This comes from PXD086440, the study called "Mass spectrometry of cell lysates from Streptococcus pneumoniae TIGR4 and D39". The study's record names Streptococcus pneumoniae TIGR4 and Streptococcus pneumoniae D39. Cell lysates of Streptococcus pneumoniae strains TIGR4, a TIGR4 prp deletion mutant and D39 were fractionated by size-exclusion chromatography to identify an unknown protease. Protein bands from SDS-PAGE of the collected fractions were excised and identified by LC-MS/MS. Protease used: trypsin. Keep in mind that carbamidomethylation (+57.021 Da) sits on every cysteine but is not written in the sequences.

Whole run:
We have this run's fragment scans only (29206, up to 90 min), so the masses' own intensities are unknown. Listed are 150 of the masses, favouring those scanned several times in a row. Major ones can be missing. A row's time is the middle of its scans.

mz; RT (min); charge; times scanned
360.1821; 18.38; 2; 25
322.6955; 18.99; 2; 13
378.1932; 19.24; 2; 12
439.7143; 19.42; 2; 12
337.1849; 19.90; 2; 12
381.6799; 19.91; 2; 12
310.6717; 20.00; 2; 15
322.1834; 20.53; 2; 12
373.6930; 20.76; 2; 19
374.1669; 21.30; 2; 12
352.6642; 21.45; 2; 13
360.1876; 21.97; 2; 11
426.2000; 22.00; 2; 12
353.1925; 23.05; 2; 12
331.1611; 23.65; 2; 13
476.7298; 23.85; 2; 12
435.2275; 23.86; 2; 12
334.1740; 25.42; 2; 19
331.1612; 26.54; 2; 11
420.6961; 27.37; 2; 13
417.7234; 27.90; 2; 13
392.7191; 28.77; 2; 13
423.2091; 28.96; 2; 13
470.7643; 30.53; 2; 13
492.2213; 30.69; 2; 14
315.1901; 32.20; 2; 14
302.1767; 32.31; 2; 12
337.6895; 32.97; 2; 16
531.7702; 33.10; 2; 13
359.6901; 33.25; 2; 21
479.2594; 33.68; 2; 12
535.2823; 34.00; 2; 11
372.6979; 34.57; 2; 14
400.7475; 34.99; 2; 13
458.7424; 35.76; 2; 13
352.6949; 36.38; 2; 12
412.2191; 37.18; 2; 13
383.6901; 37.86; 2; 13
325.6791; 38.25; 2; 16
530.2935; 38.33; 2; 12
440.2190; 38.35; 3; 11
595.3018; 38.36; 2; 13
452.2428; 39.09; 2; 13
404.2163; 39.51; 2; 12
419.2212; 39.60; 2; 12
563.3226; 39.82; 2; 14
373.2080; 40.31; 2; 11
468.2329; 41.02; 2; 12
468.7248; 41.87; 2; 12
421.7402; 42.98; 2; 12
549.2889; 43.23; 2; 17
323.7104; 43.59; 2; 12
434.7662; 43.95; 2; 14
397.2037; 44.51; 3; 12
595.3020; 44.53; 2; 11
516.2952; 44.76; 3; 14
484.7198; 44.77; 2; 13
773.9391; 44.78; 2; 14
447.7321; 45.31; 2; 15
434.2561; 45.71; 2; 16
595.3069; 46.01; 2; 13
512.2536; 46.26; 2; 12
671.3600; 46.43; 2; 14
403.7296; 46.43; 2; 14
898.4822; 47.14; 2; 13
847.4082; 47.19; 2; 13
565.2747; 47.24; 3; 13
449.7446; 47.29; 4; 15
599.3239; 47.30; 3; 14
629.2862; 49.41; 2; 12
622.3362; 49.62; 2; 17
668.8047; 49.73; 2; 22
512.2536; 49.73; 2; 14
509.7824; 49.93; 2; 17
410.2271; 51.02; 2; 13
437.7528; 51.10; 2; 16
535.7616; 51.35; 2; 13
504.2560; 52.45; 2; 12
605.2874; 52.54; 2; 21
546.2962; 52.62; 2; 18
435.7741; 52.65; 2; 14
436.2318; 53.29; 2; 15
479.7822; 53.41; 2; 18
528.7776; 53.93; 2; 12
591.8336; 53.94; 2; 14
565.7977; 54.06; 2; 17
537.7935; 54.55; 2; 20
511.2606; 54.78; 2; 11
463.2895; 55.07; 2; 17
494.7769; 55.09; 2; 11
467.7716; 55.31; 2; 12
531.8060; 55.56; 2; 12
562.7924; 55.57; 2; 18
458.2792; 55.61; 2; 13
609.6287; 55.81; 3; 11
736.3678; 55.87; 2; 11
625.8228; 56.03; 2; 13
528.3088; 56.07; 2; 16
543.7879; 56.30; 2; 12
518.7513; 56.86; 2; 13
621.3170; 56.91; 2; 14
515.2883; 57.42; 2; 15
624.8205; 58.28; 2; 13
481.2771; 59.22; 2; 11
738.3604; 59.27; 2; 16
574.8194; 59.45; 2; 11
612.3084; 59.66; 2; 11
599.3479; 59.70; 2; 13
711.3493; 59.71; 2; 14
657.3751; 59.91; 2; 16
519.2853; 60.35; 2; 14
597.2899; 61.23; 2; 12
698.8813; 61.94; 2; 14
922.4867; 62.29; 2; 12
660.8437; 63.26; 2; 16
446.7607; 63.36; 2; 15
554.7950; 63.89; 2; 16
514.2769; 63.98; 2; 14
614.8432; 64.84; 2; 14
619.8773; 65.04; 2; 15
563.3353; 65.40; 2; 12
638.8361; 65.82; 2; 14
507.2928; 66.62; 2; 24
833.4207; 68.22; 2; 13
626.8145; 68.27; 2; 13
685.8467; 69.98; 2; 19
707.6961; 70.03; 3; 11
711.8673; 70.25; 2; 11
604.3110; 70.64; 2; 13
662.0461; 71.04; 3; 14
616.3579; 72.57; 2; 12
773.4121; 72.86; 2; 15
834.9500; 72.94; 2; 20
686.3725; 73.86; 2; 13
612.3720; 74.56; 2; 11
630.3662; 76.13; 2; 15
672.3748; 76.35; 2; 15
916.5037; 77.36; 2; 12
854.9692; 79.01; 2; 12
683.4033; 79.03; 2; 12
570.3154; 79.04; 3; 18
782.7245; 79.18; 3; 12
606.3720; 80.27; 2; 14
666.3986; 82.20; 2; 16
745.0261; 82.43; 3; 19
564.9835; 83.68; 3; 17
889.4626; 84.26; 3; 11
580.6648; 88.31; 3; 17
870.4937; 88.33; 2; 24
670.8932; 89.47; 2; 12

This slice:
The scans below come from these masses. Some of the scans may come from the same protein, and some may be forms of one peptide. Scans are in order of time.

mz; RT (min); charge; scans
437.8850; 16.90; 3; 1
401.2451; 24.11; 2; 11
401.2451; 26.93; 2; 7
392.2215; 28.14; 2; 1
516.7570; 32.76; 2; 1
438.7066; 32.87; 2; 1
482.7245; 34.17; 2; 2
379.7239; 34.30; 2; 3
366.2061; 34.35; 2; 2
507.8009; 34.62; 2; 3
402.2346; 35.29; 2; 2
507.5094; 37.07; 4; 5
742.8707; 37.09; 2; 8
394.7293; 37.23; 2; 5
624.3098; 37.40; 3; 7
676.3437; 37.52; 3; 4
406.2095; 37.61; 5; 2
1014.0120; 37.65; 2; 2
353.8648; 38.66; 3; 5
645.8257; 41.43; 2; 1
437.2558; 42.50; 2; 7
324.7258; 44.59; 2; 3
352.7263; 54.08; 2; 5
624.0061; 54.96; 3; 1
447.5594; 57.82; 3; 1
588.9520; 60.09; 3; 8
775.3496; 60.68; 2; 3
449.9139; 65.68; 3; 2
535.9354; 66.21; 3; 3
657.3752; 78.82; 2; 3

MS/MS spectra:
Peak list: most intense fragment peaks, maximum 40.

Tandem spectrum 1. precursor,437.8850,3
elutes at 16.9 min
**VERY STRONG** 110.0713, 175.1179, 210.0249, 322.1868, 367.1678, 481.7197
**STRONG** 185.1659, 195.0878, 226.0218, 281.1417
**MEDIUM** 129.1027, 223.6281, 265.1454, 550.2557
Peptide: IVHGSQEDRDR (confident, 99%)
Explained peaks:
110.0713 → imm(H)
175.1179 → y1
185.1659 → a2
195.0878 → internal-HG
223.6281 → y3^2+
281.1417 → y4^2+
367.1678 → y9^3+
481.7197 → y8^2+

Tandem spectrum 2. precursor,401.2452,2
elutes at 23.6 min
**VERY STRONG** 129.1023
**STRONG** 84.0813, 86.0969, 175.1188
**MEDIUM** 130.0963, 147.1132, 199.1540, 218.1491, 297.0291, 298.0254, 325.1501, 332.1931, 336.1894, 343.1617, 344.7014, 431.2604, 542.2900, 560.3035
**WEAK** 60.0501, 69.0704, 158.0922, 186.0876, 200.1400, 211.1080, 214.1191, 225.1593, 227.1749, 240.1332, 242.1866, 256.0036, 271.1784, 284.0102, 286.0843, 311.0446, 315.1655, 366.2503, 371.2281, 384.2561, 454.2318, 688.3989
Peptide: IKEVNAK (confident, 99%)
Explained peaks:
84.0813 → imm(K-NH3)
86.0969 → imm(L/I)
129.1023 → y1-H2O
147.1132 → y1
200.1400 → y2-H2O
218.1491 → y2
225.1593 → b2-NH3
242.1866 → b2
315.1655 → y3-NH3
325.1501 → internal-EVN-H2O
332.1931 → y3
336.1894 → y6-NH3^2+
343.1617 → internal-EVN
344.7014 → y6^2+
371.2281 → b3
431.2604 → y4
542.2900 → y5-H2O
560.3035 → y5
688.3989 → y6

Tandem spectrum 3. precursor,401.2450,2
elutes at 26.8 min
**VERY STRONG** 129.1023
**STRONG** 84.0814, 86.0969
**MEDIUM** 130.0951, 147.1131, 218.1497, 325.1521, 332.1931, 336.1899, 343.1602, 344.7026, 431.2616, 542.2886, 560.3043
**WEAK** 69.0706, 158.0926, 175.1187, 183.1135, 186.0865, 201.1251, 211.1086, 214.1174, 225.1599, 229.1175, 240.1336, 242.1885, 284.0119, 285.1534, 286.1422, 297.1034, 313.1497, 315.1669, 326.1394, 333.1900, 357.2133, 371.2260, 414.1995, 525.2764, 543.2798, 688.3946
The same precursor as scan 2, but 3 min later. Recurring here: that scan's b3, y1, y2, y3, y4, y5, y6 and y6^2+.
Peptide: IKEVNAK (confident, 99%)
Explained peaks:
84.0814 → imm(K-NH3)
86.0969 → imm(L/I)
129.1023 → y1-H2O
147.1131 → y1
158.0926 → internal-NA-CO
186.0865 → internal-NA
201.1251 → y2-NH3
211.1086 → internal-EV-H2O
214.1174 → internal-VN
218.1497 → y2
225.1599 → b2-NH3
229.1175 → internal-EV
242.1885 → b2
285.1534 → internal-VNA
315.1669 → y3-NH3
325.1521 → internal-EVN-H2O
332.1931 → y3
336.1899 → y6-NH3^2+
343.1602 → internal-EVN
344.7026 → y6^2+
357.2133 → internal-KEV
371.2260 → b3
414.1995 → internal-EVNA
431.2616 → y4
542.2886 → y5-H2O
543.2798 → y5-NH3
560.3043 → y5
688.3946 → y6

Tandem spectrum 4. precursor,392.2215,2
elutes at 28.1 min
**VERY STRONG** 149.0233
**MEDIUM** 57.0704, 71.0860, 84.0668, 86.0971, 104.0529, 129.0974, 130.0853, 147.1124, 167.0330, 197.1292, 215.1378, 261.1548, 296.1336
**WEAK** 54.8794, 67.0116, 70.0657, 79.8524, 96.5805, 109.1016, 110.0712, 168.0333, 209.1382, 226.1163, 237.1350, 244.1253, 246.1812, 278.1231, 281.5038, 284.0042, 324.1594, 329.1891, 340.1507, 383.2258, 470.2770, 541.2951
Peptide: none found

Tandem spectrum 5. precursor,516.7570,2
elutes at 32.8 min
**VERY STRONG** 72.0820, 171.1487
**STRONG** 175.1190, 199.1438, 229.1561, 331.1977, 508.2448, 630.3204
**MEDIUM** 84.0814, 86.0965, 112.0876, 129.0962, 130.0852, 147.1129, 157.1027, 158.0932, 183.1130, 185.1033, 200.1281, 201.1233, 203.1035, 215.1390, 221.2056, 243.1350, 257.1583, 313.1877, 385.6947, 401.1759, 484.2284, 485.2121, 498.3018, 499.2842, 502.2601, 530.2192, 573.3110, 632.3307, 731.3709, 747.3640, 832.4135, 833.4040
Peptide: REDELAGSR (confident, 99%)
Explained peaks:
86.0965 → imm(L/I)
112.0876 → imm(R-NH3)
158.0932 → y1-NH3
175.1190 → y1
401.1759 → b3
508.2448 → precursor-NH3^2+
530.2192 → b4
632.3307 → y6
747.3640 → y7
Probably co-isolated: VVTTGAGNPSK, 2+, precursor 515.78. Ions: y1 147.1129, b2 199.1438, y3 331.1977, y5 502.2601, y7 630.3204, y8 731.3709, y9 832.4135

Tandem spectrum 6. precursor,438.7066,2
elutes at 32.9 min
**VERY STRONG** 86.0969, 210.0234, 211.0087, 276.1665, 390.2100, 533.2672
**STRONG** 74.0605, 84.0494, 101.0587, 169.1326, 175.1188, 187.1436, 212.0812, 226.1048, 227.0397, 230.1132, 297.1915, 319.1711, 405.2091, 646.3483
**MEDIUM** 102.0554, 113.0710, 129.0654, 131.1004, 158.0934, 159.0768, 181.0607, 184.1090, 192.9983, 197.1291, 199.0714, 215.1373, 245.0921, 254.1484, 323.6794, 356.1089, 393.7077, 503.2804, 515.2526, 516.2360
Peptide: EDELAGSR (probable, 90%)
Explained peaks:
86.0969 → imm(L/I)
102.0554 → a1
158.0934 → y1-NH3
175.1188 → y1
319.1711 → y3
356.1089 → b3-H2O
390.2100 → y4
Probably co-isolated: AGTLQETR, 2+, precursor 438.23. Ions: b2 129.0654, b3 230.1132, y2 276.1665, y3 405.2091, y4 533.2672, y5 646.3483

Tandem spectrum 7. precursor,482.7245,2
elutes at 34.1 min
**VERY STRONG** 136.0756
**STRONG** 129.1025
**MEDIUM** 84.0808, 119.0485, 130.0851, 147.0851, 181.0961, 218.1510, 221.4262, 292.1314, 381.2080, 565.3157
Peptide: YQEYYAK (probable, 95%)
Explained peaks:
84.0808 → imm(K-NH3)
129.1025 → y1-H2O
130.0851 → y1-NH3
136.0756 → imm(Y)
218.1510 → y2
292.1314 → b2
381.2080 → y3

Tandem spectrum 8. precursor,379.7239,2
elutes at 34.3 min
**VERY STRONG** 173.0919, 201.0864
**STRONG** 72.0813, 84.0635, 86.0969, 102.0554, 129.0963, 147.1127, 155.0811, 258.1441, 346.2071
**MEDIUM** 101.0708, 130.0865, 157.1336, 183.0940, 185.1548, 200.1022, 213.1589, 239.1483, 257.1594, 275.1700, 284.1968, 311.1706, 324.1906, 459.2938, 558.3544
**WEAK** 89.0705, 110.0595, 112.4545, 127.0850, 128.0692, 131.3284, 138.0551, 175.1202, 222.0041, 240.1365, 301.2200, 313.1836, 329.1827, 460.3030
Peptide: AEVLAQK (confident, 99%)
Explained peaks:
72.0813 → imm(V)
86.0969 → imm(L/I)
101.0708 → imm(Q)
102.0554 → imm(E)
130.0865 → y1-NH3
147.1127 → y1
173.0919 → a2
200.1022 → internal-AQ
201.0864 → b2
213.1589 → internal-VL
257.1594 → y2-H2O
258.1441 → y2-NH3
275.1700 → y2
284.1968 → internal-VLA
313.1836 → internal-LAQ
329.1827 → y3-NH3
346.2071 → y3
459.2938 → y4
558.3544 → y5

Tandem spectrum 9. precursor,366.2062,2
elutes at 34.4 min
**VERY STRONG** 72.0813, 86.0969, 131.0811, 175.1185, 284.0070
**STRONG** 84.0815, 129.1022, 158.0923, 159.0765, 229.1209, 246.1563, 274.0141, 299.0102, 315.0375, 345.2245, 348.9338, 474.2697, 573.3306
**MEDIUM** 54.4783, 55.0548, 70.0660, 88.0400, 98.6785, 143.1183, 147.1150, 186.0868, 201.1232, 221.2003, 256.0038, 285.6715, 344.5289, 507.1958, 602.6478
Peptide: SAVEVAR (likely, 80%); else GTIDVAR (unlikely, 20%)
Another sequence also explains some of the peaks.
Explained peaks (first sequence):
72.0813 → imm(V)
131.0811 → a2
158.0923 → y1-NH3
159.0765 → b2
175.1185 → y1
229.1209 → y4-NH3^2+
246.1563 → y2
345.2245 → y3
474.2697 → y4
573.3306 → y5

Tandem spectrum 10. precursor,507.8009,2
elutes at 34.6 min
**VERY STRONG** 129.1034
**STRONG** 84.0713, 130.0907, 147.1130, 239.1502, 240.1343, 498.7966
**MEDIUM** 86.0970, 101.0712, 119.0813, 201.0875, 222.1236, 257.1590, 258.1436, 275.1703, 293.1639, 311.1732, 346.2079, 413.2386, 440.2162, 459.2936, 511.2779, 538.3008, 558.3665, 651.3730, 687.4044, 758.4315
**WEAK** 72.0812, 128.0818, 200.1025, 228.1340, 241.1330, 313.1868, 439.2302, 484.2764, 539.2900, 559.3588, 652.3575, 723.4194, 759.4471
Relative to scan 8, the neutral mass is about 256.15 Da heavier. The peaks in common include scan 8's y1, y2, y3, y4 and y5.
Peptide: QKAEVLAQK (confident, 99%)
Explained peaks:
72.0812 → imm(V)
86.0970 → imm(L/I)
101.0712 → a1
129.1034 → y1-H2O
147.1130 → y1
200.1025 → internal-AQ
201.0875 → internal-AE
239.1502 → b2-H2O
240.1343 → b2-NH3
257.1590 → b2
258.1436 → y2-NH3
275.1703 → y2
311.1732 → b3-NH3
313.1868 → internal-LAQ
346.2079 → y3
413.2386 → internal-AEVL
439.2302 → b4-H2O
440.2162 → b4-NH3
459.2936 → y4
498.7966 → precursor-H2O^2+
538.3008 → b5-H2O
539.2900 → b5-NH3
558.3665 → y5
651.3730 → b6-H2O
652.3575 → b6-NH3
687.4044 → y6
758.4315 → y7

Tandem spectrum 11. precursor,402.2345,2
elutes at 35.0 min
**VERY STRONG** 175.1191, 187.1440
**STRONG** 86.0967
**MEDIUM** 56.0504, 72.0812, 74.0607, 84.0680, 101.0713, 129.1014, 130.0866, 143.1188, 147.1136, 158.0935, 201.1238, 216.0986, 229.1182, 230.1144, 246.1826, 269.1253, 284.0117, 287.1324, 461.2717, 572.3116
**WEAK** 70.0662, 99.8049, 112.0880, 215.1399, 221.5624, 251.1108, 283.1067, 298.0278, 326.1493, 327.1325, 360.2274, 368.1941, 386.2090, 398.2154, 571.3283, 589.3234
Peptide: TLQTNVK (confident, 99%)
Explained peaks:
72.0812 → imm(V)
74.0607 → a1
86.0967 → imm(L/I)
101.0713 → imm(Q)
129.1014 → y1-H2O
130.0866 → y1-NH3
147.1136 → y1
187.1440 → a2
215.1399 → b2
216.0986 → internal-TN
230.1144 → internal-QT
246.1826 → y2
360.2274 → y3
461.2717 → y4
571.3283 → y5-H2O
572.3116 → y5-NH3
589.3234 → y5

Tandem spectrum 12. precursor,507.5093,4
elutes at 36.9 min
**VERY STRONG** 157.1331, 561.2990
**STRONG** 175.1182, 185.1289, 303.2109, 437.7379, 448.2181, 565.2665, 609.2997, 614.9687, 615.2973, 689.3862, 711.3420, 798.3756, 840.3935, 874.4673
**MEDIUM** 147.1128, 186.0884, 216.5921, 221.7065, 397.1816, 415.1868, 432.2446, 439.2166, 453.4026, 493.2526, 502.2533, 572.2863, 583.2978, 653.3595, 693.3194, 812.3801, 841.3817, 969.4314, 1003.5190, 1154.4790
Peptide: ALEERPAQEEGQKEEKR (confident, 99%)
Explained peaks:
157.1331 → a2
175.1182 → y1
185.1289 → b2
303.2109 → y2
437.7379 → y7^2+
493.2526 → y8-H2O^2+
502.2533 → y8^2+
561.2990 → y4
614.9687 → y15^3+
615.2973 → y15^3+ iso1
689.3862 → y5
798.3756 → b14^2+
874.4673 → y7
1003.5190 → y8

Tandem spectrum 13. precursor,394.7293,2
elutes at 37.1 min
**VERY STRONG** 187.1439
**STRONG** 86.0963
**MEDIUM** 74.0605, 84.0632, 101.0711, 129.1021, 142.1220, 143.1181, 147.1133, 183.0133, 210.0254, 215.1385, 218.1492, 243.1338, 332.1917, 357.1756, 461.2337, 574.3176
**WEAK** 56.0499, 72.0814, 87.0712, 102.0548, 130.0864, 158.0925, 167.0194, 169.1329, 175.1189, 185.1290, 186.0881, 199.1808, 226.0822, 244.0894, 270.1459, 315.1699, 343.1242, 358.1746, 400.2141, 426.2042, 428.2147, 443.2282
Peptide: TIIENAK (possible, 60%); else TLIENAK (unlikely, 25%); else something else (unlikely, 15%)
Mass alone cannot separate the I and L versions.
Explained peaks (first sequence):
74.0605 → a1
86.0963 → imm(L/I)
102.0548 → imm(E)
129.1021 → y1-H2O
130.0864 → y1-NH3
147.1133 → y1
158.0925 → internal-NA-CO
186.0881 → internal-NA
187.1439 → a2
215.1385 → b2
218.1492 → y2
243.1338 → internal-IE
332.1917 → y3
357.1756 → internal-IEN
428.2147 → internal-IENA
443.2282 → y4-H2O
461.2337 → y4
574.3176 → y5

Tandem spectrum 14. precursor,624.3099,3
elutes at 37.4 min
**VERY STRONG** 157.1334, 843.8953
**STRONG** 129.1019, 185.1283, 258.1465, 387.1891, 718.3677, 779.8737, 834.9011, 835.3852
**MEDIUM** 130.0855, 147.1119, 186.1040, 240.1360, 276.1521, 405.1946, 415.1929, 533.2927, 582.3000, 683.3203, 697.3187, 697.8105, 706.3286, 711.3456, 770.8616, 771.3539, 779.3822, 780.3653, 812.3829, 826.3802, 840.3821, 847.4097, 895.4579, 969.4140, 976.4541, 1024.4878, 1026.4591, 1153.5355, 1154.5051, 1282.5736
Relative to scan 12, this peptide measures about 156.10 Da lighter. The peaks in common include that scan's b2. Shifted by that mass: scan 12's y2 to 147.1119 (y1 here), y4 to 405.1946 (y3 here), y5 to 533.2927 (y4 here), y7 to 718.3677 (y6 here), y8 to 847.4097 (y7 here).
Peptide: ALEERPAQEEGQKEEK (confident, 99%)
Explained peaks:
129.1019 → y1-H2O
130.0855 → y1-NH3
147.1119 → y1
157.1334 → a2
185.1283 → b2
258.1465 → y2-H2O
276.1521 → y2
387.1891 → y3-H2O
405.1946 → y3
415.1929 → internal-EER
533.2927 → y4
718.3677 → y6
770.8616 → y13-NH3^2+
779.3822 → y13^2+
834.9011 → y14-H2O^2+
835.3852 → y14-NH3^2+
843.8953 → y14^2+
847.4097 → y7
895.4579 → b8
976.4541 → y8
1024.4878 → b9
1153.5355 → b10

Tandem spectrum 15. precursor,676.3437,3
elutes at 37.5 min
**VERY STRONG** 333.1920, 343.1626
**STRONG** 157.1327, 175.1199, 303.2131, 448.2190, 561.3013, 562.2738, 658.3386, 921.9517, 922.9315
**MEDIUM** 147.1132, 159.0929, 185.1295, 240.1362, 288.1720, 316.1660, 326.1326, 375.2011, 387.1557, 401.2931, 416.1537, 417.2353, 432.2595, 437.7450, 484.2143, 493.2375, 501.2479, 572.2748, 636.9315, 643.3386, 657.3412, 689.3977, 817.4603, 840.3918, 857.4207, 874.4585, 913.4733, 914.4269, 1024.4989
The same neutral mass as scan 12, in a different charge state. The peaks in common include scan 12's b2, y1, y2, y4, y5, y7 and y7^2+.
Peptide: ALEERPAQEEGQKEEKR (confident, 99%)
Explained peaks:
157.1327 → a2
175.1199 → y1
185.1295 → b2
303.2131 → y2
375.2011 → b7-H2O^2+
387.1557 → internal-QEE
432.2595 → y3
437.7450 → y7^2+
561.3013 → y4
689.3977 → y5
817.4603 → y6
857.4207 → y14^2+
874.4585 → y7
921.9517 → y15^2+
1024.4989 → b9

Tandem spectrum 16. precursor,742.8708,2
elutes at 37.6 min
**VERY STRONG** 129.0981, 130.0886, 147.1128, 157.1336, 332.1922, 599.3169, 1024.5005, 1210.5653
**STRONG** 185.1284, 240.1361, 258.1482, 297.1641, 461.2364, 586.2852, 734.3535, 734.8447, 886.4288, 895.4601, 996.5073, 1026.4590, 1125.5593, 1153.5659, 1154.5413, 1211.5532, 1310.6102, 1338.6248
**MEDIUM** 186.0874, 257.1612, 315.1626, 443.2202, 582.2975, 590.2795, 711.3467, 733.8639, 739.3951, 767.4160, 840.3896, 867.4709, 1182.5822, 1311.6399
Relative to scan 14, this peptide measures about 386.18 Da lighter. The peaks in common include that scan's b2, b8, b9 and y1. Shifted by that mass, divided by the ion's charge: that scan's y6 to 332.1922 (y3 here), y7 to 461.2364 (y4 here), y8 to 590.2795 (y5 here), y13^2+ to 586.2852 (y10^2+ here).
Peptide: ALEERPAQEEGQK (confident, 99%)
Explained peaks:
130.0886 → y1-NH3
147.1128 → y1
157.1336 → a2
185.1284 → b2
186.0874 → internal-GQ
257.1612 → y2-H2O
258.1482 → y2-NH3
315.1626 → y3-NH3
332.1922 → y3
443.2202 → b4
461.2364 → y4
582.2975 → b5-NH3
586.2852 → y10^2+
590.2795 → y5
599.3169 → b5
733.8639 → precursor-H2O^2+
734.3535 → precursor-NH3^2+
767.4160 → b7
867.4709 → a8
886.4288 → y8
895.4601 → b8
996.5073 → a9
1024.5005 → b9
1125.5593 → a10
1153.5659 → b10
1154.5413 → y10-NH3
1182.5822 → a11
1210.5653 → b11
1338.6248 → b12

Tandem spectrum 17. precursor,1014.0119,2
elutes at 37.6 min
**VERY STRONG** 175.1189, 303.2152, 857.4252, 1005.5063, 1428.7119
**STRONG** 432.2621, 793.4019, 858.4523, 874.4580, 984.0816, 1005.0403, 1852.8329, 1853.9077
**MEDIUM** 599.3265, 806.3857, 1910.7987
Same neutral mass as scan 15, at another charge and at about the same time. The peaks in common include that scan's y1, y2, y3, y7 and y14^2+.
Peptide: ALEERPAQEEGQKEEKR (probable, 90%)
Explained peaks:
175.1189 → y1
303.2152 → y2
432.2621 → y3
599.3265 → b5
857.4252 → y14^2+
874.4580 → y7
1005.5063 → precursor-NH3^2+
1428.7119 → y12

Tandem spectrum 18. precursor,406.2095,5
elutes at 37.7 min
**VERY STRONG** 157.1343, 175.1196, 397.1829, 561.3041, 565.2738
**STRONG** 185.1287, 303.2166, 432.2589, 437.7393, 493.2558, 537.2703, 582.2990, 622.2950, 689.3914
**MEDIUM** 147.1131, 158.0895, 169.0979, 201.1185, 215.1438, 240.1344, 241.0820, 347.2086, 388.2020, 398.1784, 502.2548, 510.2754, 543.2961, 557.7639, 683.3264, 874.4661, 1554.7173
Same neutral mass as scan 15, in a different charge state and at about the same time. Shared peaks include that scan's b2, y1, y2, y3, y4, y5, y7 and y7^2+.
Peptide: ALEERPAQEEGQKEEKR (confident, 99%)
Explained peaks:
157.1343 → a2
158.0895 → y1-NH3
169.0979 → internal-PA
175.1196 → y1
185.1287 → b2
303.2166 → y2
432.2589 → y3
437.7393 → y7^2+
493.2558 → y8-H2O^2+
502.2548 → y8^2+
543.2961 → y4-H2O
561.3041 → y4
582.2990 → b5-NH3
622.2950 → y10-NH3^2+
689.3914 → y5
874.4661 → y7

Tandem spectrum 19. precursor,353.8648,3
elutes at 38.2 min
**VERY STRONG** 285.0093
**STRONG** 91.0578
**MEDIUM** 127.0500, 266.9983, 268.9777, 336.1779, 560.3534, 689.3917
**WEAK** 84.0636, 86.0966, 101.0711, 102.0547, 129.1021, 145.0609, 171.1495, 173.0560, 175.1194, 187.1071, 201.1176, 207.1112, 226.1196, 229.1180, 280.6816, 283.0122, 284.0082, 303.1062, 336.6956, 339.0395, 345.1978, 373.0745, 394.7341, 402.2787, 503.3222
Peptide: GDVVEGTVKR (probable, 90%)
Explained peaks:
102.0547 → imm(E)
145.0609 → a2
173.0560 → b2
175.1194 → y1
280.6816 → y5^2+
345.1978 → y6^2+
394.7341 → y7^2+
402.2787 → y3
503.3222 → y4
560.3534 → y5
689.3917 → y6

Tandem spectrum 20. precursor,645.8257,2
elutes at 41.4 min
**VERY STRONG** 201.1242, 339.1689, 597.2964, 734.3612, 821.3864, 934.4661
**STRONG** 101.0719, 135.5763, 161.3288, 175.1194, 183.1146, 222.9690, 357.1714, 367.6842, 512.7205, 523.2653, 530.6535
Peptide: EVQLSHGTYTR (confident, 99%)
Explained peaks:
101.0719 → imm(Q)
175.1194 → y1
201.1242 → a2
339.1689 → b3-H2O
357.1714 → b3
367.6842 → y6^2+
523.2653 → y9-NH3^2+
597.2964 → y5
734.3612 → y6
821.3864 → y7
934.4661 → y8

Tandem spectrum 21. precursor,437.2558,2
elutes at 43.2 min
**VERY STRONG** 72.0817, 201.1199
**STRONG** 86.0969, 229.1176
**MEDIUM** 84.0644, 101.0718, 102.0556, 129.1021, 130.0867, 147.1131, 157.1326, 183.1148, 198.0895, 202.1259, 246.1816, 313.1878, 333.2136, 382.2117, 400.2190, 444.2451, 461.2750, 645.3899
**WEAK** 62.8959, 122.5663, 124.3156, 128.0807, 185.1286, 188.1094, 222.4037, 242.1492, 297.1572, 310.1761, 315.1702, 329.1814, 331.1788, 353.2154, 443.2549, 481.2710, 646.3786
Peptide: VEALQSVK (confident, 99%)
Explained peaks:
72.0817 → imm(V)
86.0969 → imm(L/I)
101.0718 → imm(Q)
102.0556 → imm(E)
129.1021 → y1-H2O
130.0867 → y1-NH3
147.1131 → y1
157.1326 → internal-AL-CO
185.1286 → internal-AL
201.1199 → a2
229.1176 → b2
242.1492 → internal-LQ
246.1816 → y2
313.1878 → internal-ALQ
329.1814 → internal-LQS
333.2136 → y3
400.2190 → internal-ALQS
443.2549 → y4-H2O
444.2451 → y4-NH3
461.2750 → y4
645.3899 → y6

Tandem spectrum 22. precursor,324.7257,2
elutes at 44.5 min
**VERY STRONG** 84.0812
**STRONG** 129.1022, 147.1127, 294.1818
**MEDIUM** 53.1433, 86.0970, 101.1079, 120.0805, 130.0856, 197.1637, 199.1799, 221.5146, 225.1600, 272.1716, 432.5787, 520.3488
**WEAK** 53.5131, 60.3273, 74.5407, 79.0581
Peptide: no confident match

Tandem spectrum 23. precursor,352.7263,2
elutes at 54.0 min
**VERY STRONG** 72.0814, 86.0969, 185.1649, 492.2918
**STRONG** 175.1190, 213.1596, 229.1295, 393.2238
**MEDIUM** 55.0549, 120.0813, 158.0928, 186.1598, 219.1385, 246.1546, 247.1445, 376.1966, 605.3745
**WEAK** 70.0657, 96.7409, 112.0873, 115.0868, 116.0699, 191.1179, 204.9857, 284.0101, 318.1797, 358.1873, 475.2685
Peptide: no reliable match

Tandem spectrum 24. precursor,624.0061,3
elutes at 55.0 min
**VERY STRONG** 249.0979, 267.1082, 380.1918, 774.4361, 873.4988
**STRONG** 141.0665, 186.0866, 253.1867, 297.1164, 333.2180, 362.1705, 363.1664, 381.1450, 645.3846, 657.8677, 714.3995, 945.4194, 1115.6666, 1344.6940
Peptide: ANQEIAQNKVEALQSVK (probable, 90%)
Explained peaks:
186.0866 → b2
297.1164 → b3-NH3
333.2180 → y3
645.3846 → y6
657.8677 → y12^2+
774.4361 → y7
873.4988 → y8

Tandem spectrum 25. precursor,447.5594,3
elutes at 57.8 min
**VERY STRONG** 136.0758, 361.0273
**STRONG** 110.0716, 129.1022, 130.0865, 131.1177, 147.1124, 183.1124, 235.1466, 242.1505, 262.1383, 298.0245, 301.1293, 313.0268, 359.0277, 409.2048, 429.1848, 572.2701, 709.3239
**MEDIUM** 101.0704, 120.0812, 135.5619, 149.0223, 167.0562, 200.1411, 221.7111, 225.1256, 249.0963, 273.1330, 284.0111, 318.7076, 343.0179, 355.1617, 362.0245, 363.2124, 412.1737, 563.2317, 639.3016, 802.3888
Peptide: LQVYQHYFDK (confident, 99%)
Explained peaks:
101.0704 → imm(Q)
110.0716 → imm(H)
120.0812 → imm(F)
129.1022 → y1-H2O
130.0865 → y1-NH3
136.0758 → imm(Y)
147.1124 → y1
225.1256 → b2-NH3
242.1505 → b2
262.1383 → y2
409.2048 → y3
429.1848 → internal-YQH
572.2701 → y4
709.3239 → y5

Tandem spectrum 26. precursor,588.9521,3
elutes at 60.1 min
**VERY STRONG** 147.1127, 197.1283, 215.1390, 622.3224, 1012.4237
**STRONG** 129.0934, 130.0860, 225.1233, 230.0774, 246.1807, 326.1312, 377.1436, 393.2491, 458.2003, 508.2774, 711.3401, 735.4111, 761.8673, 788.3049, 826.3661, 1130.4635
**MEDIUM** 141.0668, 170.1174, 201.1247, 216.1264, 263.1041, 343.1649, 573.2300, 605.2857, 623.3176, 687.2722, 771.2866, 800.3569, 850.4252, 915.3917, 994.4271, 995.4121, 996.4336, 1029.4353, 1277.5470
Peptide: ELTNDRDADINDFVK (confident, 99%)
Explained peaks:
130.0860 → y1-NH3
147.1127 → y1
197.1283 → y3^2+
215.1390 → a2
225.1233 → b2-H2O
230.0774 → internal-ND
246.1807 → y2
263.1041 → internal-DF
377.1436 → internal-NDF
393.2491 → y3
458.2003 → internal-DRDA
508.2774 → y4
605.2857 → y5-NH3
622.3224 → y5
711.3401 → y12^2+
735.4111 → y6
761.8673 → y13^2+
826.3661 → b7-H2O
850.4252 → y7
1012.4237 → b9-H2O

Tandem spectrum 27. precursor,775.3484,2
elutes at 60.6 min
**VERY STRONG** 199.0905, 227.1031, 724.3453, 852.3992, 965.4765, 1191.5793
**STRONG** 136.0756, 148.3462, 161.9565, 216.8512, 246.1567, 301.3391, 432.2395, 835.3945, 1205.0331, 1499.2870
Peptide: EDNPEIQYEWAR (confident, 99%)
Explained peaks:
136.0756 → imm(Y)
227.1031 → internal-PE
246.1567 → y2
432.2395 → y3
724.3453 → y5
852.3992 → y6
965.4765 → y7
1191.5793 → y9

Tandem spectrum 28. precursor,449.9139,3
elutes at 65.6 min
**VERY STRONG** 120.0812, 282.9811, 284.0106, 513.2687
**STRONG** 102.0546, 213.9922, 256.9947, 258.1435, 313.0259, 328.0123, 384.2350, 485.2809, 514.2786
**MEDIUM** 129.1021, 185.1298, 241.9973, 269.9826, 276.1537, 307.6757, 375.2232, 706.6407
Peptide: RLNEFEALVEK (probable, 90%)
Explained peaks:
102.0546 → imm(E)
120.0812 → imm(F)
129.1021 → y1-H2O
258.1435 → y2-H2O
276.1537 → y2
375.2232 → y3
384.2350 → b3
485.2809 → a4
513.2687 → b4

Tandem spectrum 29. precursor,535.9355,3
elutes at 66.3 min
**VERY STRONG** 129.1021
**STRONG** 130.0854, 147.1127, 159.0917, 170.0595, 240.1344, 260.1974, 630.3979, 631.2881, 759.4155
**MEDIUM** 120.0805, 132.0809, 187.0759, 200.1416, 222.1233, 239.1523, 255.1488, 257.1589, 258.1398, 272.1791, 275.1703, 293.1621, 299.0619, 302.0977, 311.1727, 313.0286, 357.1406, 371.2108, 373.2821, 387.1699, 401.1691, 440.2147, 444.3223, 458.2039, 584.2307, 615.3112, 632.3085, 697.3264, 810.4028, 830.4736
Peptide: none found

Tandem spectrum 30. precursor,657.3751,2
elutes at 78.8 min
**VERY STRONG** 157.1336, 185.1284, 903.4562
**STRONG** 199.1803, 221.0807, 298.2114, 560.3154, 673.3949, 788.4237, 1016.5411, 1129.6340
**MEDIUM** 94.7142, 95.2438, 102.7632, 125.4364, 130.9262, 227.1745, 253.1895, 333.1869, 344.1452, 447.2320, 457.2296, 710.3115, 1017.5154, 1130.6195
Peptide: AILIDDILNTGR (confident, 99%)
Explained peaks:
157.1336 → a2
185.1284 → b2
199.1803 → internal-IL-CO
227.1745 → internal-IL
298.2114 → b3
333.1869 → y3
344.1452 → internal-IDD
447.2320 → y4
457.2296 → internal-LIDD
560.3154 → y5
673.3949 → y6
788.4237 → y7
903.4562 → y8
1016.5411 → y9
1129.6340 → y10

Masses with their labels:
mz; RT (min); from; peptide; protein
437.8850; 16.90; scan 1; IVHGSQEDRDR; pepF
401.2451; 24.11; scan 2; IKEVNAK; rpsA
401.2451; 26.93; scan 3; IKEVNAK; rpsA
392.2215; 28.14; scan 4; no label; -
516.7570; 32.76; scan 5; REDELAGSR; atpF
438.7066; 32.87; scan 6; EDELAGSR; atpF
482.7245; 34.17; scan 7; YQEYYAK; pepF
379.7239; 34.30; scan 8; AEVLAQK; atpF
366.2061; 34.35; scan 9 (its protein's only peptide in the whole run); SAVEVAR (uncertain); Endoribonuclease L-PSP (A0A0H2ZPH1), if the peptide is right (rests on one peptide)
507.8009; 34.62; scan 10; QKAEVLAQK; atpF
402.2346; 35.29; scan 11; TLQTNVK; pepF
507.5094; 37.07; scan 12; ALEERPAQEEGQKEEKR; rpsA
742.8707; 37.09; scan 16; ALEERPAQEEGQK; rpsA
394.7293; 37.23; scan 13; TIIENAK (I or L uncertain); atpF
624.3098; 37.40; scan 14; ALEERPAQEEGQKEEK; rpsA
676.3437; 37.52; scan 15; ALEERPAQEEGQKEEKR; rpsA
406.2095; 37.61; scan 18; ALEERPAQEEGQKEEKR; rpsA
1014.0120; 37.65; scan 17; ALEERPAQEEGQKEEKR; rpsA
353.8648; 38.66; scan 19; GDVVEGTVKR; rpsA
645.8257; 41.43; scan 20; EVQLSHGTYTR; pepF
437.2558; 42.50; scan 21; VEALQSVK; atpF
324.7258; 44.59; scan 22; no label; -
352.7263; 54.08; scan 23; no label; -
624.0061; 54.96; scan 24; ANQEIAQNKVEALQSVK; atpF
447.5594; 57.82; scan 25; LQVYQHYFDK; pepF
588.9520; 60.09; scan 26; ELTNDRDADINDFVK; rpsA
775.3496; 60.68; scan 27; EDNPEIQYEWAR; pepF
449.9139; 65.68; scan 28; RLNEFEALVEK; pepF
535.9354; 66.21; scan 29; no label; -
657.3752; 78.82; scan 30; AILIDDILNTGR; prs2

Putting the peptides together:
- Scans 1, 7, 11, 20, 25, 27 and 28: 7 peptides of Oligoendopeptidase F (pepF, A0A0H2ZL72). These scans cover residues 88-94, 131-140, 191-201, 232-238, 498-509, 536-546 and 586-596 of its 600 residues.
- Scans 2, 3, 12, 14, 15, 16, 17, 18, 19 and 26: 6 peptides of Small ribosomal subunit protein bS1 (rpsA, Q8CWR9). These scans cover residues 49-63, 158-164, 279-288 and 349-365 of its 400 residues.
- Scans 5, 6, 8, 10, 13, 21 and 24: 7 peptides of ATP synthase subunit b (atpF, Q04HT5). These scans cover residues 57-74, 79-85 and 110-126 of its 164 residues.